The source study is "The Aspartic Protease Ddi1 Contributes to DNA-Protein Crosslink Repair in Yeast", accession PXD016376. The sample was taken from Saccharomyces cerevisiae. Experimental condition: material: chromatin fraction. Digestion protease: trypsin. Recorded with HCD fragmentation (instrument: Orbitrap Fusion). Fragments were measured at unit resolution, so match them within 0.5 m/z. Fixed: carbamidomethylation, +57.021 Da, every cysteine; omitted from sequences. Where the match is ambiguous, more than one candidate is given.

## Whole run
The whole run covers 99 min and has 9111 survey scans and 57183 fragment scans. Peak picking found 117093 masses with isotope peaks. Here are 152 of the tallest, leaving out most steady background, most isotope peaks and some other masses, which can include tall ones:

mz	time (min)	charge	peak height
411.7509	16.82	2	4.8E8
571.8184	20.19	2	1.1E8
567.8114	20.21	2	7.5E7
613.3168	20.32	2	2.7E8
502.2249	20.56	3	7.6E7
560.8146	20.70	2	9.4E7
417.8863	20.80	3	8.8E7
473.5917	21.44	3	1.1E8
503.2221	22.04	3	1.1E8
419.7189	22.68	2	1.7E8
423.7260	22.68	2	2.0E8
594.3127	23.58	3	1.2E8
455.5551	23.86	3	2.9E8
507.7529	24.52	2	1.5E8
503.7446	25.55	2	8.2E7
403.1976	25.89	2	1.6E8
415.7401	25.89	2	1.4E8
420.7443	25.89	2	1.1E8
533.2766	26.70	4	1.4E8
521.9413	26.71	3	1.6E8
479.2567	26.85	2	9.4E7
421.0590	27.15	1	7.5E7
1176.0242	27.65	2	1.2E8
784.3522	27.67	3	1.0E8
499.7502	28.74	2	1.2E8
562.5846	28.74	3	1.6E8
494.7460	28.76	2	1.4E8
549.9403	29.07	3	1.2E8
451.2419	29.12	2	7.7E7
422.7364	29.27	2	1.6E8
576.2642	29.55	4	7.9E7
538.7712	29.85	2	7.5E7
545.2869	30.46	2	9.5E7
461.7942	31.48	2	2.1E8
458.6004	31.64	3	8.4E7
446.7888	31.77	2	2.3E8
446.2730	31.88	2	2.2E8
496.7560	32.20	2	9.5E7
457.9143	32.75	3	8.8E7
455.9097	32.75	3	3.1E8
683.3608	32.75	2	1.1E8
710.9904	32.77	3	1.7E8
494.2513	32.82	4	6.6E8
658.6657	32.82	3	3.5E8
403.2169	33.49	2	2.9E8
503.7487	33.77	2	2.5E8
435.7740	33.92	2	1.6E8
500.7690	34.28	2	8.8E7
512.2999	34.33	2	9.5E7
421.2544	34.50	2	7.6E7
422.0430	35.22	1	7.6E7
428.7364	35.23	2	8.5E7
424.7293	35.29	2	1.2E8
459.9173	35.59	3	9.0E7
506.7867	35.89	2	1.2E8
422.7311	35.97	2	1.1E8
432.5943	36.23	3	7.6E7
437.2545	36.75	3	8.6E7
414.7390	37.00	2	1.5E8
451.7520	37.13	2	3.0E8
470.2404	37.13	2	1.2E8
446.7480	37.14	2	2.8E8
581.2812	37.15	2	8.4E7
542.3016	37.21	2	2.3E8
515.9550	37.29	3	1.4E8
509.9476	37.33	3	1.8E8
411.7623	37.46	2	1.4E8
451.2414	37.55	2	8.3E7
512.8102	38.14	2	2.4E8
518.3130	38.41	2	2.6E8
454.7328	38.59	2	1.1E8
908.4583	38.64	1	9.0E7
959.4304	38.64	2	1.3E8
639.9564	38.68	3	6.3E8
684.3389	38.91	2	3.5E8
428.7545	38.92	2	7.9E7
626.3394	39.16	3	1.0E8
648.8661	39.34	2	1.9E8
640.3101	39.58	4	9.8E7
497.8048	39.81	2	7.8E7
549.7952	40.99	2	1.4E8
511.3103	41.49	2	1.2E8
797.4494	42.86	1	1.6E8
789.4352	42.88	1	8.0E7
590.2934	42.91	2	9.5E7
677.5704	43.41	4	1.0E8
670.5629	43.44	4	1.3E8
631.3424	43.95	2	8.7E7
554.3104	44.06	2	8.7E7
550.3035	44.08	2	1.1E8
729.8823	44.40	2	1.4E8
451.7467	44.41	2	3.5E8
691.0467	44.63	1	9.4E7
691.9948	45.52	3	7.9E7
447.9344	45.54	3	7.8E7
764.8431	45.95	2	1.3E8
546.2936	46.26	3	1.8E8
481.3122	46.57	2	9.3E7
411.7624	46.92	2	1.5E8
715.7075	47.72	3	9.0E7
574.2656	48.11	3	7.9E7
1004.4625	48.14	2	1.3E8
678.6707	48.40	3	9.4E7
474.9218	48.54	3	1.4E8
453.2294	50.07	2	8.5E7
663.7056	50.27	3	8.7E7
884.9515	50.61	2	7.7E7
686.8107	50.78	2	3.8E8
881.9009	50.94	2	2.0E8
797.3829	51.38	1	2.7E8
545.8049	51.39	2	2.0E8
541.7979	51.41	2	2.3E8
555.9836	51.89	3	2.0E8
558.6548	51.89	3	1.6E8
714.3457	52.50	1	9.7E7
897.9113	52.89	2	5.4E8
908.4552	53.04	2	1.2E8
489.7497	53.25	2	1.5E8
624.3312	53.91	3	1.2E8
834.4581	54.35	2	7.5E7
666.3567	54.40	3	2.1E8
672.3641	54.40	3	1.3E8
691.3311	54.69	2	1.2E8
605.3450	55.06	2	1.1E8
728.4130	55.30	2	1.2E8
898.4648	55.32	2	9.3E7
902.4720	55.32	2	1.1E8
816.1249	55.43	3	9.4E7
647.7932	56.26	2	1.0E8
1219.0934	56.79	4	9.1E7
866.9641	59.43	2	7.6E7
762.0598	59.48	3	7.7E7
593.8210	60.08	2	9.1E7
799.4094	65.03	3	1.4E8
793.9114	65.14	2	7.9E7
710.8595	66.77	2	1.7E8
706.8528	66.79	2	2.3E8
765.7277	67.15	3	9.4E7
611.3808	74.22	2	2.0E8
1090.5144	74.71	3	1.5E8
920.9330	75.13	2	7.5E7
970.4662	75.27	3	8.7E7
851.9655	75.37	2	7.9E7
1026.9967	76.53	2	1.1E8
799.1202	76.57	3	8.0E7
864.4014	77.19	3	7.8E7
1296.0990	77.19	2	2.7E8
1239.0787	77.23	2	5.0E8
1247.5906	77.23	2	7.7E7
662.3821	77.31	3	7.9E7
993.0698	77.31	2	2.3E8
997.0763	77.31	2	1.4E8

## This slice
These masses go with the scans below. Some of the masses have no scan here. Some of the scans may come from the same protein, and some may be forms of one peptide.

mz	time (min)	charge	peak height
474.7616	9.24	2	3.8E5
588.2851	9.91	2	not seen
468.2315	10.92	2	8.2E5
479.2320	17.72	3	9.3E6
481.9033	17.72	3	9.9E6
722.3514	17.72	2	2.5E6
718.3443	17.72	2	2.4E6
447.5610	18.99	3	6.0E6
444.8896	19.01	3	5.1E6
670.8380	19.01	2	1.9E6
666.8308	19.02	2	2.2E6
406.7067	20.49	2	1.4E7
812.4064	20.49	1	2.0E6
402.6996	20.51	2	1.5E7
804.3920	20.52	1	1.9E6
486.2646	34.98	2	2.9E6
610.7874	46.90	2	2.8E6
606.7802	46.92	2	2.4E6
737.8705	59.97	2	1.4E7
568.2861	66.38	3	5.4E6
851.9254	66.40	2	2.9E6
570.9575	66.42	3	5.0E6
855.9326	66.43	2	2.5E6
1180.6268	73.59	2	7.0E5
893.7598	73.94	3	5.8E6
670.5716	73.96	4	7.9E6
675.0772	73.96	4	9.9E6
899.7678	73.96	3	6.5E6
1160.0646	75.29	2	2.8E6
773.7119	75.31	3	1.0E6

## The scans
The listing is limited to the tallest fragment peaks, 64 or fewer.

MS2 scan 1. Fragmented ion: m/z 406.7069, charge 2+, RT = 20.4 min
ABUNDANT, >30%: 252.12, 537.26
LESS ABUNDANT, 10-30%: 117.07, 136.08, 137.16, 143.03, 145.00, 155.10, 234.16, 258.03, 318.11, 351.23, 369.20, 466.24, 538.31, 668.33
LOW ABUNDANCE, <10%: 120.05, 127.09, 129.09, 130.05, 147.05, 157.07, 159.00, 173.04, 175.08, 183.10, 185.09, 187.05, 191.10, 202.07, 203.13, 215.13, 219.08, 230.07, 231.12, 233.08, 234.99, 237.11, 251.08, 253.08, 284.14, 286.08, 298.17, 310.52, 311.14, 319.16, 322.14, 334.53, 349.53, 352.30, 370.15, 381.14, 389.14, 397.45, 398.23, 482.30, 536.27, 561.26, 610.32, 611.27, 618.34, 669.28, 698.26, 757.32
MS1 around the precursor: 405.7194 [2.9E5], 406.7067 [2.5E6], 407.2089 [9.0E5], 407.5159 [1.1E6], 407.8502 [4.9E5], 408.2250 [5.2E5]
Fragment matches:
155.10	y1 +K[Label:13C(6)15N(2)]
252.12	y2 +P
351.23	y3 +V
466.24	y4 +D
537.26	y5 +A
668.33	y6 +M
145.00	b2 +GS
561.26	b6
137.16	y1-H2O
234.16	y2-H2O
369.20	y7-H2O(2+)
127.09	b2-H2O
258.03	b3-H2O
117.07	a2
352.30	y3 isotope
538.31	y5 isotope
669.28	y6 isotope
Putative peptide: GSMADVPK[Label:13C(6)15N(2)]
Chance of being right: 99%

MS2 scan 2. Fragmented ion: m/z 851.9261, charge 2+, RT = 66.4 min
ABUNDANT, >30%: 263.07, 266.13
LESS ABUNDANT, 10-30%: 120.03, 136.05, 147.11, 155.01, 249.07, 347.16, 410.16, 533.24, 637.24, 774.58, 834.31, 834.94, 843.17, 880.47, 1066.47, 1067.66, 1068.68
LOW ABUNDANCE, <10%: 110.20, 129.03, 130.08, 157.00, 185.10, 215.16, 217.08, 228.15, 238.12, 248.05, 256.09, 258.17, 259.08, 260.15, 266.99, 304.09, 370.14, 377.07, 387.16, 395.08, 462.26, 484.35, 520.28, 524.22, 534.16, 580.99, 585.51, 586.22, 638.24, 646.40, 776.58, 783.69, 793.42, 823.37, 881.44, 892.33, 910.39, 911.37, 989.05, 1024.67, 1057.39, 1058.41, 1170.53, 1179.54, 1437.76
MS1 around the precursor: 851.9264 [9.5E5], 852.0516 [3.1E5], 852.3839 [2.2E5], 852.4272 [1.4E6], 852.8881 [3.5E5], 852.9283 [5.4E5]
Fragment matches:
147.11	y1 +K
260.15	y2 +L
347.16	y3 +S
462.26	y4 +D
533.24	y5 +A
646.40	y6 +I
793.42	y7 +F
880.47	y8 +S
1066.47	y9 +W
1179.54	y10 +L
1437.76	y12 +EE
266.13	b2 +HQ
395.08	b3 +E
524.22	b4 +E
637.24	b5 +L
823.37	b6 +W
910.39	b7 +S
1057.39	b8 +F
1170.53	b9 +I
129.03	y1-H2O
130.08	y1-NH3
774.58	y13-H2O(2+)
248.05	b2-H2O
249.07	b2-NH3
377.07	b3-H2O
892.33	b7-H2O
238.12	a2
843.17	p-H2O(2+)
120.03	imm F
638.24	b5 isotope
881.44	y8 isotope
911.37	b7 isotope
1058.41	b8 isotope
Putative peptide: HQEELWSFIADSLK
Chance of being right: 99%

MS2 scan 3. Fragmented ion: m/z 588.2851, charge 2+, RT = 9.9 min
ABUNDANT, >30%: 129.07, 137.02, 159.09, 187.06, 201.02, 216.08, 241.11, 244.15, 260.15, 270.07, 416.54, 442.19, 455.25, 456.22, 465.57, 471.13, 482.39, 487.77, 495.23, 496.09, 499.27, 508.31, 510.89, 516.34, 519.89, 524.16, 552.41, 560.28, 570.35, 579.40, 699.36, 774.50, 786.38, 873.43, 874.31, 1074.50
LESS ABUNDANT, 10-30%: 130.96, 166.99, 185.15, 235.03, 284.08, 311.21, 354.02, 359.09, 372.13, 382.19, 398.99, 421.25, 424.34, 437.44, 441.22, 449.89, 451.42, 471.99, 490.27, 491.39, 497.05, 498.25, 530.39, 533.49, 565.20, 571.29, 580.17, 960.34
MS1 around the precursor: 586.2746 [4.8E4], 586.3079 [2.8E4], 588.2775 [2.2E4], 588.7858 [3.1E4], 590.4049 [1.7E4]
Fragment matches:
270.07	y2 +DK[Label:13C(6)15N(2)]
456.22	y4 +SV
699.36	y7 +GSV
786.38	y8 +S
873.43	y9 +S
437.44	y9(2+)
960.34	y10 +S
1074.50	y12 +GG
159.09	b2 +TG
216.08	b3 +G
372.13	b5-H2O
130.96	a2
579.40	p-H2O(2+)
874.31	y9 isotope
Putative peptide: TGGSSSGSVSVDK[Label:13C(6)15N(2)]
Chance of being right: 99%

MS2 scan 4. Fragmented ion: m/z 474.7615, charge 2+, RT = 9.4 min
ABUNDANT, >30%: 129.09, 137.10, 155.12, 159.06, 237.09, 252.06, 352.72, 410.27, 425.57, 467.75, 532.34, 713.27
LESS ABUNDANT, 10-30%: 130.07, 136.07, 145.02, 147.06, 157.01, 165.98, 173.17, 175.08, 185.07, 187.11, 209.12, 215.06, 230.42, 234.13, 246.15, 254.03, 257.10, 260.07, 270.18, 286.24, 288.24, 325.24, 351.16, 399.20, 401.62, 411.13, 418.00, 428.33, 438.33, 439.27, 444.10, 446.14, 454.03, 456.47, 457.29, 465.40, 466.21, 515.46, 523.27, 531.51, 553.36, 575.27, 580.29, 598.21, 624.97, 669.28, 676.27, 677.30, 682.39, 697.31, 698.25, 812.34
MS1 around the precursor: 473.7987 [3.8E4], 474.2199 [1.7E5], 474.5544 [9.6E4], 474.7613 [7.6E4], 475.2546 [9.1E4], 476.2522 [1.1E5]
Compared with scan 1, the neutral mass is about 136.11 Da heavier. The peaks in common include scan 1's y1, y2 and y3. Moved by the same mass: scan 1's b6 to 697.31 (b7 here).
Fragment matches:
155.12	y1 +K[Label:13C(6)15N(2)]
252.06	y2 +P
351.16	y3 +V
812.34	y8
598.21	b6
697.31	b7 +V
137.10	y1-H2O
580.29	b6-H2O
165.98	a2
234.13	y2-H2O or y4(2+)
Putative peptide: K[Label:13C(6)15N(2)]GSMADVPK[Label:13C(6)15N(2)]
Chance of being right: 98%

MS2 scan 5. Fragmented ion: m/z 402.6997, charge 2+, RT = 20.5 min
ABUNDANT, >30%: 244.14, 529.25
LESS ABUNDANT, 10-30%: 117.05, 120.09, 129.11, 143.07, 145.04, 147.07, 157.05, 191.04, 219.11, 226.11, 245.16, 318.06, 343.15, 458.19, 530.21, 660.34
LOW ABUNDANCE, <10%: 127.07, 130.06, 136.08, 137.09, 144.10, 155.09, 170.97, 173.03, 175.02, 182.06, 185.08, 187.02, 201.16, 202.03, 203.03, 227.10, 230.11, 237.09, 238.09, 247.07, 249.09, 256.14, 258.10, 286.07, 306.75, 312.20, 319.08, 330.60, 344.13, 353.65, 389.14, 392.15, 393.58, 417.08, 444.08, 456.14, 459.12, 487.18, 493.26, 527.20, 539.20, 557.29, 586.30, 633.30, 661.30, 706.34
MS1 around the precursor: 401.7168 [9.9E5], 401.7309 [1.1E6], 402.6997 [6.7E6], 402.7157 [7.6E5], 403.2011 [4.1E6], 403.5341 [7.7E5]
Against scan 1, the neutral mass is about 8.01 Da lighter. Shared peaks include that scan's b2. Shifted by that mass: that scan's y1 to 147.07, y2 to 244.14, y3 to 343.15, y4 to 458.19, y5 to 529.25.
Fragment matches:
147.07	y1 +K
244.14	y2 +P
343.15	y3 +V
458.19	y4 +D
529.25	y5 +A
660.34	y6 +M
145.04	b2 +GS
129.11	y1-H2O
226.11	y2-H2O
127.07	b2-H2O
258.10	b3-H2O
444.08	b5-H2O
117.05	a2
459.12	y4 isotope
530.21	y5 isotope
661.30	y6 isotope
Putative peptide: GSMADVPK
Chance of being right: 99%

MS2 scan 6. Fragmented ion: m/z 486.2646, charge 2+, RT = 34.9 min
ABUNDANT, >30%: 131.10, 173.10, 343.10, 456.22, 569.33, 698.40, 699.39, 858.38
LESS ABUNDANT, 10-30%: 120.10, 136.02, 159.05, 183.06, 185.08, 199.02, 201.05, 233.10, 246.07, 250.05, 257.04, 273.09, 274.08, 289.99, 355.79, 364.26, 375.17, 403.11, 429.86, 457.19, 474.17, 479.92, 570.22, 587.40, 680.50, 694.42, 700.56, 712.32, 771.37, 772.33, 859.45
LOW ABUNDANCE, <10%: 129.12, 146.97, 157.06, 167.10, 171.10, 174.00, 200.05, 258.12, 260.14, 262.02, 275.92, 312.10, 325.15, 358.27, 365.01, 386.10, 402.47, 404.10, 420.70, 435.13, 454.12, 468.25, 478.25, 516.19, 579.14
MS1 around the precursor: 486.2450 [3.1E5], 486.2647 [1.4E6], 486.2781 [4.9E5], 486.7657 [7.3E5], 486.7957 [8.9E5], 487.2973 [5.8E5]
Fragment matches:
185.08	y1 +R[Label:13C(6)15N(4)]
343.10	y3 +GT
456.22	y4 +I
569.33	y5 +L
698.40	y6 +E
858.38	y7 +C
429.86	y7(2+)
274.08	b2 +LC
403.11	b3 +E
516.19	b4 +L
167.10	y1-H2O
325.15	y3-H2O
386.10	b3-NH3
246.07	a2
375.17	a3
404.10	b3 isotope
457.19	y4 isotope
570.22	y5 isotope
699.39	y6 isotope
859.45	y7 isotope
Putative peptide: LCELIGTR[Label:13C(6)15N(4)]
Chance of being right: 99%

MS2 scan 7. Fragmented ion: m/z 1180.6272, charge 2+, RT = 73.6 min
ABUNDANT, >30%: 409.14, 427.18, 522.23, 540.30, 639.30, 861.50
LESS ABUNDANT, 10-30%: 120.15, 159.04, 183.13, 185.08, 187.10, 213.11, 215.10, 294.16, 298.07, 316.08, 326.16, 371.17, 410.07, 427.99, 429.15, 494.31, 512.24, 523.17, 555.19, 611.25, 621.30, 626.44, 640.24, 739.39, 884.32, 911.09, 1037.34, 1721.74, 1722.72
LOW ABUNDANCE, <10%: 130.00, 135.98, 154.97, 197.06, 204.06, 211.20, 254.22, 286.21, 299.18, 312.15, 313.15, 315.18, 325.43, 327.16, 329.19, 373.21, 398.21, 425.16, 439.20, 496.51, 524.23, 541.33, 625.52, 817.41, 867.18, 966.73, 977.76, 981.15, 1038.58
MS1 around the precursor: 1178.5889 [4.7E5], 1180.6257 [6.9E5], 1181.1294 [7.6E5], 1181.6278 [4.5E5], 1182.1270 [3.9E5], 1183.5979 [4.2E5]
Fragment matches:
154.97	y1 +K[Label:13C(6)15N(2)]
371.17	y3 +SE
555.19	y5 +AL
626.44	y6 +A
739.39	y7 +I
1721.74	y19
861.50	y19(2+)
911.09	y20(2+) +V
213.11	b2 +DP
326.16	b3 +I
427.18	b4 +T
540.30	b5 +I
639.30	b6 +V
409.14	b4-H2O
522.23	b5-H2O
621.30	b6-H2O
185.08	a2
298.07	a3
512.24	a5
611.25	a6
410.07	b4-H2O isotope
427.99	b4 isotope
523.17	b5-H2O isotope
541.33	b5 isotope
640.24	b6 isotope
1722.72	y19 isotope
Putative peptide: DPITIVPAEDGSGAGAAVIAALSEK[Label:13C(6)15N(2)]
Chance of being right: 90%

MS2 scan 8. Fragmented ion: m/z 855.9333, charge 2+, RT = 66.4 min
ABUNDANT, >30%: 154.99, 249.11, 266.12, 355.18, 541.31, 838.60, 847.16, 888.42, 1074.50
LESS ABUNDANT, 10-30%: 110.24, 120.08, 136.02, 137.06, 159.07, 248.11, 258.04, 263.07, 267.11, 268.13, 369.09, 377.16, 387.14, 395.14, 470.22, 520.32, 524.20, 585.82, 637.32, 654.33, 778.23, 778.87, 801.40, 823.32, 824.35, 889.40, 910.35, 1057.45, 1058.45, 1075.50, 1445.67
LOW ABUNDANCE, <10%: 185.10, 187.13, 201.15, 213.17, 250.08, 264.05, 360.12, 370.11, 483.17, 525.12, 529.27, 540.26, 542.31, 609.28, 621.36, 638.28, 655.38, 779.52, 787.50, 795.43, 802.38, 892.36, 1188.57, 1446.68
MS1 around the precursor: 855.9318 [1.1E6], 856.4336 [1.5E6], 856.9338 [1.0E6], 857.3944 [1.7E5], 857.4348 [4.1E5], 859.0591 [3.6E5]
Against scan 2, this peptide measures about 8.01 Da heavier. Recurring here: scan 2's b2, b3, b4, b6, b7 and b8. Moved by the same mass: scan 2's y1 to 154.99, y2 to 268.13, y3 to 355.18, y4 to 470.22, y5 to 541.31.
Fragment matches:
154.99	y1 +K[Label:13C(6)15N(2)]
268.13	y2 +L
355.18	y3 +S
470.22	y4 +D
541.31	y5 +A
654.33	y6 +I
801.40	y7 +F
888.42	y8 +S
1074.50	y9 +W
1445.67	y12 +EEL
787.50	y13(2+) +Q
266.12	b2 +HQ
395.14	b3 +E
524.20	b4 +E
823.32	b6 +LW
910.35	b7 +S
1057.45	b8 +F
621.36	b10(2+) +IA
137.06	y1-H2O
248.11	b2-H2O
249.11	b2-NH3
377.16	b3-H2O
892.36	b7-H2O
609.28	a5
795.43	a6
637.32	b5 or y6-NH3
847.16	p-H2O(2+)
120.08	imm F
159.07	imm W
525.12	b4 isotope
542.31	y5 isotope
655.38	y6 isotope
802.38	y7 isotope
824.35	b6 isotope
889.40	y8 isotope
1058.45	b8 isotope
1075.50	y9 isotope
1446.68	y12 isotope
Putative peptide: HQEELWSFIADSLK[Label:13C(6)15N(2)]
Chance of being right: 99%

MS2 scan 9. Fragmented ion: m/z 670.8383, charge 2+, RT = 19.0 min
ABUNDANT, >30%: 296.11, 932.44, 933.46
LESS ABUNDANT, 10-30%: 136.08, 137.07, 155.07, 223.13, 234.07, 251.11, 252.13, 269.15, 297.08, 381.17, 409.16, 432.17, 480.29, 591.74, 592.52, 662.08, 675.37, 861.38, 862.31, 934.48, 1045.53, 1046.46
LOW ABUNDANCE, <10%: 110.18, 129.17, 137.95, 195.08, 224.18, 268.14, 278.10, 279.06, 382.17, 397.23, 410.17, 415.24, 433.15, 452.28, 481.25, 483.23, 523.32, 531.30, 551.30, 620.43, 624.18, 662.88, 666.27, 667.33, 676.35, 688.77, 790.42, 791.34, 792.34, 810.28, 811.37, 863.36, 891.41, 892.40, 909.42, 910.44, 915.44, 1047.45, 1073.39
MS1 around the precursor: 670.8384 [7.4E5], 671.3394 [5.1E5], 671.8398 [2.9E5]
Fragment matches:
155.07	y1 +K[Label:13C(6)15N(2)]
269.15	y2 +N
432.17	y3 +Y
531.30	y4 +V
675.37	y6 +GS
790.42	y7 +D
861.38	y8 +A
932.44	y9 +A
1045.53	y10 +I
591.74	y11(2+) +H
620.43	y12(2+) +G
296.11	b3 +TGH
409.16	b4 +I
480.29	b5 +A
551.30	b6 +A
666.27	b7 +D
810.28	b9 +GS
909.42	b10 +V
137.07	y1-H2O
251.11	y2-H2O
415.24	y3-NH3
915.44	y9-NH3
278.10	b3-H2O
891.41	b10-H2O
268.14	a3
381.17	a4
452.28	a5
662.08	p-H2O(2+)
110.18	imm H
136.08	imm Y
410.17	b4 isotope
433.15	y3 isotope
481.25	b5 isotope
676.35	y6 isotope
Putative peptide: TGHIAADGSVYNK[Label:13C(6)15N(2)]
Chance of being right: 99%

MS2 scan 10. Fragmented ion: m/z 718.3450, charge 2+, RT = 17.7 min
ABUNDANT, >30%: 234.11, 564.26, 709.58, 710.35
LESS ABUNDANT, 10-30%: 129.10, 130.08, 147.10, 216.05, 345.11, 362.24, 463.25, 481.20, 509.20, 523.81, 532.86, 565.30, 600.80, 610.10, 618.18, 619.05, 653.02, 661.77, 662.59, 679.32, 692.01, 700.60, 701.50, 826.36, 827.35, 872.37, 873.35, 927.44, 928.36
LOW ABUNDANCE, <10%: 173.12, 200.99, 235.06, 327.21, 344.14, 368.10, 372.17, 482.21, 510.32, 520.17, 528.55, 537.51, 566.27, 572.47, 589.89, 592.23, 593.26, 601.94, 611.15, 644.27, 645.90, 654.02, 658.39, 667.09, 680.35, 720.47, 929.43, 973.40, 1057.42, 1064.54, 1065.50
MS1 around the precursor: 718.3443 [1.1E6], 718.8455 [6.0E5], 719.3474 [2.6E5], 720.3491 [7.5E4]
Fragment matches:
147.10	y1 +K
234.11	y2 +S
362.24	y3 +Q
463.25	y4 +T
564.26	y5 +T
679.32	y6 +D
826.36	y7 +F
927.44	y8 +T
1064.54	y9 +H
532.86	y9(2+)
589.89	y10(2+) +N
618.18	y11(2+) +G
661.77	y12(2+) +S
200.99	b2 +LS
372.17	b4 +GN
509.20	b5 +H
872.37	b8 +TFD
973.40	b9 +T
129.10	y1-H2O
216.05	y2-H2O
345.11	y3-NH3
592.23	b6-H2O
593.26	b6-NH3
1057.42	b10-NH3
173.12	a2
481.20	a5
344.14	a4 or y3-H2O
709.58	p-H2O(2+)
565.30	y5 isotope
680.35	y6 isotope
928.36	y8 isotope
Putative peptide: LSGNHTFDTTQSK
Chance of being right: 99%

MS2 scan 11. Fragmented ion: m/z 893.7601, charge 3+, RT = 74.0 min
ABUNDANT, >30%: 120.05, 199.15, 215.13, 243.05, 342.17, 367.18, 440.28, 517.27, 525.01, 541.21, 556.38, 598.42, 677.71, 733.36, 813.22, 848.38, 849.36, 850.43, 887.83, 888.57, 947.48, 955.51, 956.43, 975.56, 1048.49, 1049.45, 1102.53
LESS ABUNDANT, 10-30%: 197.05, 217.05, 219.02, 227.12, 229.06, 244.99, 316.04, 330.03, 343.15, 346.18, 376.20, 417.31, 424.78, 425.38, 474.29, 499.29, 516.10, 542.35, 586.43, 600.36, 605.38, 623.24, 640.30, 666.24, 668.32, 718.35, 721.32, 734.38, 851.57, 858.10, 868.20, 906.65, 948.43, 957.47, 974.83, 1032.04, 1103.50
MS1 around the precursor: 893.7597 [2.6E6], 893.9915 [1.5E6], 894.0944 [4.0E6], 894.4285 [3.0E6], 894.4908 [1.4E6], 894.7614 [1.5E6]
Fragment matches:
517.27	y4
733.36	y6 +SE
367.18	y6(2+)
848.38	y7 +D
424.78	y7(2+)
947.48	y8 +V
474.29	y8(2+)
1048.49	y9 +T
598.42	y10(2+) +F
721.32	y12(2+) +DM
906.65	y15(2+) +QLE
974.83	y16(2+) +H
813.22	y20(3+)
243.05	b2 +EL
868.20	b7
677.71	b11(2+)
499.29	y4-H2O
668.32	b11-H2O(2+)
215.13	a2
346.18	a3
887.83	p-H2O(3+)
120.05	imm F
734.38	y6 isotope
849.36	y7 isotope
948.43	y8 isotope
1049.45	y9 isotope
Putative peptide: ELMDEIHQLEDMFTVDSETLRK
Chance of being right: 99%

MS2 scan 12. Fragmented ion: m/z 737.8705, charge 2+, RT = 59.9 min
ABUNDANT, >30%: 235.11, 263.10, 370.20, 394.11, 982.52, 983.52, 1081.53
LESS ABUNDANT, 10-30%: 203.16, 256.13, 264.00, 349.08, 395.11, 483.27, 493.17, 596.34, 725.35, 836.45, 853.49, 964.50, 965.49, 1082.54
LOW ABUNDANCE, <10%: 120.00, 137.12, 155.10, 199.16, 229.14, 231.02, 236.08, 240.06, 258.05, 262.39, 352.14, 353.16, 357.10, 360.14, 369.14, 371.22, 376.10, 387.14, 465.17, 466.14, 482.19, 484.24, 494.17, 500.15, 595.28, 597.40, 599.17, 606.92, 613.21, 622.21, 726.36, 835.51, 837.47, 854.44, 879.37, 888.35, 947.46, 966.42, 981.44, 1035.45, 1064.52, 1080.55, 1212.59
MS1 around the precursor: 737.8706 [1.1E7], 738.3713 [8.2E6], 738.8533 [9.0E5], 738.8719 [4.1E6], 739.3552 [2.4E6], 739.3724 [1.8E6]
Fragment matches:
155.10	y1 +K[Label:13C(6)15N(2)]
256.13	y2 +T
370.20	y3 +N
483.27	y4 +L
596.34	y5 +L
725.35	y6 +E
853.49	y7 +Q
982.52	y8 +E
1081.53	y9 +V
1212.59	y10 +M
606.92	y10(2+)
263.10	b2 +DF
394.11	b3 +M
493.17	b4 +V
622.21	b5 +E
879.37	b7 +QE
137.12	y1-H2O
352.14	y3-H2O
353.16	y3-NH3
835.51	y7-H2O
836.45	y7-NH3
964.50	y8-H2O
1064.52	y9-NH3
376.10	b3-H2O
235.11	a2
120.00	imm F
371.22	y3 isotope
395.11	b3 isotope
484.24	y4 isotope
494.17	b4 isotope
597.40	y5 isotope
726.36	y6 isotope
837.47	y7-NH3 isotope
854.44	y7 isotope
983.52	y8 isotope
1082.54	y9 isotope
Putative peptide: DFMVEQELLNTK[Label:13C(6)15N(2)]
Chance of being right: 99%

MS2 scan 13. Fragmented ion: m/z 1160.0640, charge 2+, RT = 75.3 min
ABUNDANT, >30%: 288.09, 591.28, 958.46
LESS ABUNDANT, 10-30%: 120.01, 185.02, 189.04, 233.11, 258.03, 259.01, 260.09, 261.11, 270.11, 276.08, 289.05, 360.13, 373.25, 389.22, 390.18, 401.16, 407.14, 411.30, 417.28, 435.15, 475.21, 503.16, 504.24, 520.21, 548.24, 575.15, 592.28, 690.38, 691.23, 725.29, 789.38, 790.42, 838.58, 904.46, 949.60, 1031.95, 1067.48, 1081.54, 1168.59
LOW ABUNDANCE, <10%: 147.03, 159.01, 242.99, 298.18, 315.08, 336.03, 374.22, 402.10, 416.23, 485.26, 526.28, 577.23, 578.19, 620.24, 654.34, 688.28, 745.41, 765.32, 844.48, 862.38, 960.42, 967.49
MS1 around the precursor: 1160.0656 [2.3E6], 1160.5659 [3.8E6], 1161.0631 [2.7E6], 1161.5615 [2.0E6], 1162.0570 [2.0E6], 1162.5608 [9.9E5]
Fragment matches:
147.03	y1 +K
276.08	y2 +E
389.22	y3 +I
504.24	y4 +D
591.28	y5 +S
690.38	y6 +V
789.38	y7 +V
904.46	y8 +D
1067.48	y9 +Y
189.04	b2 +MG
288.09	b3 +V
401.16	b4 +I
548.24	b5 +F
862.38	b9
270.11	b3-H2O
688.28	b7-H2O
745.41	b8-H2O
844.48	b9-H2O
960.42	b10-NH3
373.25	a4
520.21	a5
577.23	a6
120.01	imm F
592.28	y5 isotope
691.23	y6 isotope
Putative peptide: MGVIFGTGVN[Deamidated]GAFYDVVSDIEK
Chance of being right: 90%

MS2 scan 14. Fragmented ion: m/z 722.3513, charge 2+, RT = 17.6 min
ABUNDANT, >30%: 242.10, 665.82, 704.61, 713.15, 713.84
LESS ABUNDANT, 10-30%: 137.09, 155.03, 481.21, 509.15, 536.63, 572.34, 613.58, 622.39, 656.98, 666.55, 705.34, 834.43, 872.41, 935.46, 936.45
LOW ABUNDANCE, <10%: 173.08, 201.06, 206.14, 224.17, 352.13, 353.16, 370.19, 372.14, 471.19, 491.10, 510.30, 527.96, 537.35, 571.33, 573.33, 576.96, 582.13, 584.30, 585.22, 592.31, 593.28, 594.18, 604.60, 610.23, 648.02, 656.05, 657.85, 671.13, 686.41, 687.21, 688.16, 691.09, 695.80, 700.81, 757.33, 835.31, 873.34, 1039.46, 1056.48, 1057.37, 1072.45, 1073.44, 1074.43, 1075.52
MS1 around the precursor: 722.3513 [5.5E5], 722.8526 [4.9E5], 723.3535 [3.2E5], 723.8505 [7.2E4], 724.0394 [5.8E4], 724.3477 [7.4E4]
Relative to scan 10, the neutral mass is about 8.01 Da heavier. Shared peaks include scan 10's b2, b4, b5 and b8. Shifted by that mass: scan 10's y1 to 155.03, y2 to 242.10, y3 to 370.19, y4 to 471.19, y5 to 572.34.
Fragment matches:
155.03	y1 +K[Label:13C(6)15N(2)]
242.10	y2 +S
370.19	y3 +Q
471.19	y4 +T
572.34	y5 +T
687.21	y6 +D
834.43	y7 +F
935.46	y8 +T
1072.45	y9 +H
536.63	y9(2+)
622.39	y11(2+) +GN
665.82	y12(2+) +S
201.06	b2 +LS
372.14	b4 +GN
509.15	b5 +H
610.23	b6 +T
757.33	b7 +F
872.41	b8 +D
137.09	y1-H2O
224.17	y2-H2O
352.13	y3-H2O
353.16	y3-NH3
527.96	y9-H2O(2+)
656.98	y12-H2O(2+)
491.10	b5-H2O
592.31	b6-H2O
593.28	b6-NH3
1056.48	b10-H2O
1057.37	b10-NH3
173.08	a2
481.21	a5
713.15	p-H2O(2+)
510.30	b5 isotope
573.33	y5 isotope
688.16	y6 isotope
835.31	y7 isotope
873.34	b8 isotope
936.45	y8 isotope
1073.44	y9 isotope
Putative peptide: LSGNHTFDTTQSK[Label:13C(6)15N(2)]
Chance of being right: 99%

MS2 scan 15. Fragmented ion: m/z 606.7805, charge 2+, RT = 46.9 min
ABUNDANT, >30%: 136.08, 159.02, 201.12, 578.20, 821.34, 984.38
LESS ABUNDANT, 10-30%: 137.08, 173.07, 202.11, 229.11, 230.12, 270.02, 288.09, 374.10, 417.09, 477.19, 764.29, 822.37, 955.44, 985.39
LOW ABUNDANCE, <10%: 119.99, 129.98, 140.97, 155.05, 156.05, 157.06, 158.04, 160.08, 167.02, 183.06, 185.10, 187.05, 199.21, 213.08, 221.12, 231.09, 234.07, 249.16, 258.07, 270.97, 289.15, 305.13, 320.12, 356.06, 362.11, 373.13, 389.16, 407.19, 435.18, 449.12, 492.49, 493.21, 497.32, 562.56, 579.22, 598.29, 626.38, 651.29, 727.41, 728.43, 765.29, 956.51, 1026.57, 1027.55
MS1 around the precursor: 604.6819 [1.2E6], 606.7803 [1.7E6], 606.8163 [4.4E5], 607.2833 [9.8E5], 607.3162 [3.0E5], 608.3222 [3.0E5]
Fragment matches:
234.07	y2 +SK
305.13	y3 +A
477.19	y5 +GD
578.20	y6 +T
764.29	y7 +W
821.34	y8 +G
984.38	y9 +Y
493.21	y9(2+)
229.11	b2 +DI
449.12	b4 +YG
129.98	y1-NH3
288.09	y3-NH3
374.10	b3-H2O
201.12	a2
136.08	imm Y
159.02	imm W
579.22	y6 isotope
822.37	y8 isotope
985.39	y9 isotope
Putative peptide: DIYGWTGDASK
Chance of being right: 99%

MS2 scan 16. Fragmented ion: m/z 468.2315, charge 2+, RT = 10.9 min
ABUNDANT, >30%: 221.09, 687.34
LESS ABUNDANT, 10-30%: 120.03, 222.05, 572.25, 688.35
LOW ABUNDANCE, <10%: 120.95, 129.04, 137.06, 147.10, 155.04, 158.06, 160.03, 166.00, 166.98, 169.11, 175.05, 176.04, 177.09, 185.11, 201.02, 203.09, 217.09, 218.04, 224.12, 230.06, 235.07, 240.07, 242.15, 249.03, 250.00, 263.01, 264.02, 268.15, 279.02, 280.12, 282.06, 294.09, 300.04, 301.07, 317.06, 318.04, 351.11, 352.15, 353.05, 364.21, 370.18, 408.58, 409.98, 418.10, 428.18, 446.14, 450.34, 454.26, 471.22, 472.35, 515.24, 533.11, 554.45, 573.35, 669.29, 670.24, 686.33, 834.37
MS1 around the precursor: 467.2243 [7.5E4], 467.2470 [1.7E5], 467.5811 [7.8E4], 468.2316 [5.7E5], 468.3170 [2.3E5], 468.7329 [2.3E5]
Against scan 14, the neutral mass is about 508.24 Da lighter. Recurring here: scan 14's y1, y2, y3, y4, y5, y6 and y7. Shifted by that mass: that scan's b7 to 249.03 (b2 here), b8 to 364.21 (b3 here).
Fragment matches:
155.04	y1 +K[Label:13C(6)15N(2)]
242.15	y2 +S
370.18	y3 +Q
471.22	y4 +T
572.25	y5 +T
687.34	y6 +D
834.37	y7 +F
249.03	b2 +TF
364.21	b3 +D
137.06	y1-H2O
224.12	y2-H2O
352.15	y3-H2O
454.26	y4-NH3
669.29	y6-H2O
221.09	a2
120.03	imm F
573.35	y5 isotope
688.35	y6 isotope
Putative peptide: TFDTTQSK[Label:13C(6)15N(2)]
Chance of being right: 99%

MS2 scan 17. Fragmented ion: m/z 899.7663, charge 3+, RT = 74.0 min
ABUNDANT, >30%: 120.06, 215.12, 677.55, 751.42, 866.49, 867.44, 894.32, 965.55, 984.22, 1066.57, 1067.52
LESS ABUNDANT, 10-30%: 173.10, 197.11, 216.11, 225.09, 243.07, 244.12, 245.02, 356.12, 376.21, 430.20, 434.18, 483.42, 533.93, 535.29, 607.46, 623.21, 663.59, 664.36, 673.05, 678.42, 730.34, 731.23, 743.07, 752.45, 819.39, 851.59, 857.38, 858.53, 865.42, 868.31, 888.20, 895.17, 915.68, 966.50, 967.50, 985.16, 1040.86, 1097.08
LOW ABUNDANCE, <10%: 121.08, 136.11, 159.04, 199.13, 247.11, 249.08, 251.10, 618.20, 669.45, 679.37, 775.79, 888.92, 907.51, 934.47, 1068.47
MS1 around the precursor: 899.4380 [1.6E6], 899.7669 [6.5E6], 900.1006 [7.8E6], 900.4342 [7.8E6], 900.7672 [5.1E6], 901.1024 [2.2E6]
Against scan 11, this peptide measures about 18.02 Da heavier. The peaks in common include that scan's b2 and b11(2+). Moved by the same mass, divided by the ion's charge: scan 11's y4 to 535.29, y6 to 751.42, y6(2+) to 376.21, y7 to 866.49, y8 to 965.55.
Fragment matches:
535.29	y4
664.36	y5 +E
751.42	y6 +S
376.21	y6(2+)
866.49	y7 +D
965.55	y8 +V
483.42	y8(2+)
1066.57	y9 +T
533.93	y9(2+)
607.46	y10(2+) +F
673.05	y11(2+) +M
730.34	y12(2+) +D
851.59	y14(2+) +LE
915.68	y15(2+) +Q
984.22	y16(2+) +H
243.07	b2 +EL
618.20	b5 +MDE
731.23	b6 +I
677.55	b11(2+)
743.07	b12(2+) +M
225.09	b2-H2O
356.12	b3-H2O
215.12	a2
434.18	y3 or y7(2+)
120.06	imm F
752.45	y6 isotope
867.44	y7 isotope
966.50	y8 isotope
1067.52	y9 isotope
Putative peptide: ELMDEIHQLEDMFTVDSETLR[Label:13C(6)15N(4)]K[Label:13C(6)15N(2)]
Chance of being right: 99%

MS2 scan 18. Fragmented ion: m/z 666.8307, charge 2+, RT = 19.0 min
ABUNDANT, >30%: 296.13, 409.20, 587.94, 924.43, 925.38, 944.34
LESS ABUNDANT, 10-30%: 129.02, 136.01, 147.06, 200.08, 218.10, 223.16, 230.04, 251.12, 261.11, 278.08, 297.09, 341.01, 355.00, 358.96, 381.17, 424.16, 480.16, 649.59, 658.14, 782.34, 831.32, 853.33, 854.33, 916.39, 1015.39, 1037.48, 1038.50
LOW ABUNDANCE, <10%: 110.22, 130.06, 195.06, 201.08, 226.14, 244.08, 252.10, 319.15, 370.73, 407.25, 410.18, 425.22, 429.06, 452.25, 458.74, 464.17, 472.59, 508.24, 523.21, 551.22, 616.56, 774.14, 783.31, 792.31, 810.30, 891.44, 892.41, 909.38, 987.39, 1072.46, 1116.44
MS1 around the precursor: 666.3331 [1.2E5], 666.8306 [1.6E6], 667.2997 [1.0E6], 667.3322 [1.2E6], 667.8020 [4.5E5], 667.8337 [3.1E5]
Against scan 9, the neutral mass is about 8.02 Da lighter. The peaks in common include that scan's b3, b4, b5, b6, b9 and b10. Shifted by that mass: scan 9's y1 to 147.06, y2 to 261.11, y3 to 424.16, y4 to 523.21, y7 to 782.34.
Fragment matches:
147.06	y1 +K
261.11	y2 +N
424.16	y3 +Y
523.21	y4 +V
782.34	y7 +DGS
853.33	y8 +A
924.43	y9 +A
1037.48	y10 +I
587.94	y11(2+) +H
616.56	y12(2+) +G
296.13	b3 +TGH
409.20	b4 +I
480.16	b5 +A
551.22	b6 +A
810.30	b9 +DGS
909.38	b10 +V
1072.46	b11 +Y
129.02	y1-H2O
244.08	y2-NH3
278.08	b3-H2O
792.31	b9-H2O
891.44	b10-H2O
381.17	a4
452.25	a5
110.22	imm H
136.01	imm Y
410.18	b4 isotope
425.22	y3 isotope
783.31	y7 isotope
854.33	y8 isotope
925.38	y9 isotope
1038.50	y10 isotope
Putative peptide: TGHIAADGSVYNK
Chance of being right: 99%

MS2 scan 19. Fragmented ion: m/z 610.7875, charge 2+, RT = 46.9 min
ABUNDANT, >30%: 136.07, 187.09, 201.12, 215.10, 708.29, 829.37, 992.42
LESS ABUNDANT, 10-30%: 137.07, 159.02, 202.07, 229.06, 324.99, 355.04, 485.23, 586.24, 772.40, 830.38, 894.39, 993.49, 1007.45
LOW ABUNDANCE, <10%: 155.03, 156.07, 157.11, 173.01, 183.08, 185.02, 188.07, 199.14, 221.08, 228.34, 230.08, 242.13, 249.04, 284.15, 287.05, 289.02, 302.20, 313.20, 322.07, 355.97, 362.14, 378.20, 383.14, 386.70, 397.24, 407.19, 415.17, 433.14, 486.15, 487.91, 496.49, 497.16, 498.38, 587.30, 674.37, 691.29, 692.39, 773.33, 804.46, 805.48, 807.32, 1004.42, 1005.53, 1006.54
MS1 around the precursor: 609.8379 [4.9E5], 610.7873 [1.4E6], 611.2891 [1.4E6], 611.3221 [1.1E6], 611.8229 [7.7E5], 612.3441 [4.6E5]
Compared with scan 15, this peptide measures about 8.01 Da heavier. Shared peaks include scan 15's b2. Moved by the same mass: scan 15's y2 to 242.13, y3 to 313.20, y5 to 485.23, y6 to 586.24, y7 to 772.40.
Fragment matches:
155.03	y1 +K[Label:13C(6)15N(2)]
242.13	y2 +S
313.20	y3 +A
485.23	y5 +GD
586.24	y6 +T
772.40	y7 +W
386.70	y7(2+)
829.37	y8 +G
415.17	y8(2+)
992.42	y9 +Y
229.06	b2 +DI
201.12	a2
708.29	a6
136.07	imm Y
159.02	imm W
486.15	y5 isotope
587.30	y6 isotope
773.33	y7 isotope
830.38	y8 isotope
993.49	y9 isotope
Putative peptide: DIYGWTGDASK[Label:13C(6)15N(2)]
Chance of being right: 99%

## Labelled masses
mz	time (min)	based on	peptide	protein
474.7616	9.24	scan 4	K[Label:13C(6)15N(2)]GSMADVPK[Label:13C(6)15N(2)]	HXK1 (or a close relative)
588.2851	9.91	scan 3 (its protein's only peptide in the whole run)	TGGSSSGSVSVDK[Label:13C(6)15N(2)]	SNT2 (rests on one peptide)
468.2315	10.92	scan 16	TFDTTQSK[Label:13C(6)15N(2)]	HXK1 (or a close relative)
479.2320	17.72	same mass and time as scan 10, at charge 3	LSGNHTFDTTQSK	HXK1
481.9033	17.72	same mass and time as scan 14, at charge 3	LSGNHTFDTTQSK[Label:13C(6)15N(2)]	HXK1
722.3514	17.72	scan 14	LSGNHTFDTTQSK[Label:13C(6)15N(2)]	HXK1
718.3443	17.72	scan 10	LSGNHTFDTTQSK	HXK1
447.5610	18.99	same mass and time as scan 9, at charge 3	TGHIAADGSVYNK[Label:13C(6)15N(2)]	HXK1
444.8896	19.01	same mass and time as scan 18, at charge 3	TGHIAADGSVYNK	HXK1
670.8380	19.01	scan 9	TGHIAADGSVYNK[Label:13C(6)15N(2)]	HXK1
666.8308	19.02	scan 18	TGHIAADGSVYNK	HXK1
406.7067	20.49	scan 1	GSMADVPK[Label:13C(6)15N(2)]	HXK1 (or a close relative)
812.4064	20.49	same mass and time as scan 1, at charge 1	GSMADVPK[Label:13C(6)15N(2)]	HXK1 (or a close relative)
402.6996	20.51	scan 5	GSMADVPK	HXK1 (or a close relative)
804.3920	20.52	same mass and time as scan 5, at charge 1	GSMADVPK	HXK1 (or a close relative)
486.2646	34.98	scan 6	LCELIGTR[Label:13C(6)15N(4)]	HXK1
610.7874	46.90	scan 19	DIYGWTGDASK[Label:13C(6)15N(2)]	HXK1
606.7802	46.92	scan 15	DIYGWTGDASK	HXK1
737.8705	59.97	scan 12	DFMVEQELLNTK[Label:13C(6)15N(2)]	HXK1
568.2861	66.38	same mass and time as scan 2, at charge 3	HQEELWSFIADSLK	HXK1
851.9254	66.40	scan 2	HQEELWSFIADSLK	HXK1
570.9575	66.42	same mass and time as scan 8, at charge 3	HQEELWSFIADSLK[Label:13C(6)15N(2)]	HXK1
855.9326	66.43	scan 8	HQEELWSFIADSLK[Label:13C(6)15N(2)]	HXK1
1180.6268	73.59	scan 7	DPITIVPAEDGSGAGAAVIAALSEK[Label:13C(6)15N(2)]	HXK1
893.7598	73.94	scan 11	ELMDEIHQLEDMFTVDSETLRK	HXK1
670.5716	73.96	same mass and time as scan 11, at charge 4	ELMDEIHQLEDMFTVDSETLRK	HXK1
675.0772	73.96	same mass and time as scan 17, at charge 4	ELMDEIHQLEDMFTVDSETLR[Label:13C(6)15N(4)]K[Label:13C(6)15N(2)]	HXK1
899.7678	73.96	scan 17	ELMDEIHQLEDMFTVDSETLR[Label:13C(6)15N(4)]K[Label:13C(6)15N(2)]	HXK1
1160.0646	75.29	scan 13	MGVIFGTGVN[Deamidated]GAFYDVVSDIEK	HXK1
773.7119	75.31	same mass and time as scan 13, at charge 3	MGVIFGTGVN[Deamidated]GAFYDVVSDIEK	HXK1

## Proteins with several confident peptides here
- Scans 1, 2, 4, 5, 6, 7, 8, 9, 10, 11, 12, 13, 14, 15, 16, 17, 18 and 19: 12 peptides of Hexokinase-1 (HXK1, P04806). These scans cover residues 13-43, 99-111, 123-148, 228-249, 384-391, 411-423 and 437-472 of its 485 residues. 3 of the peptides could also come from a close relative.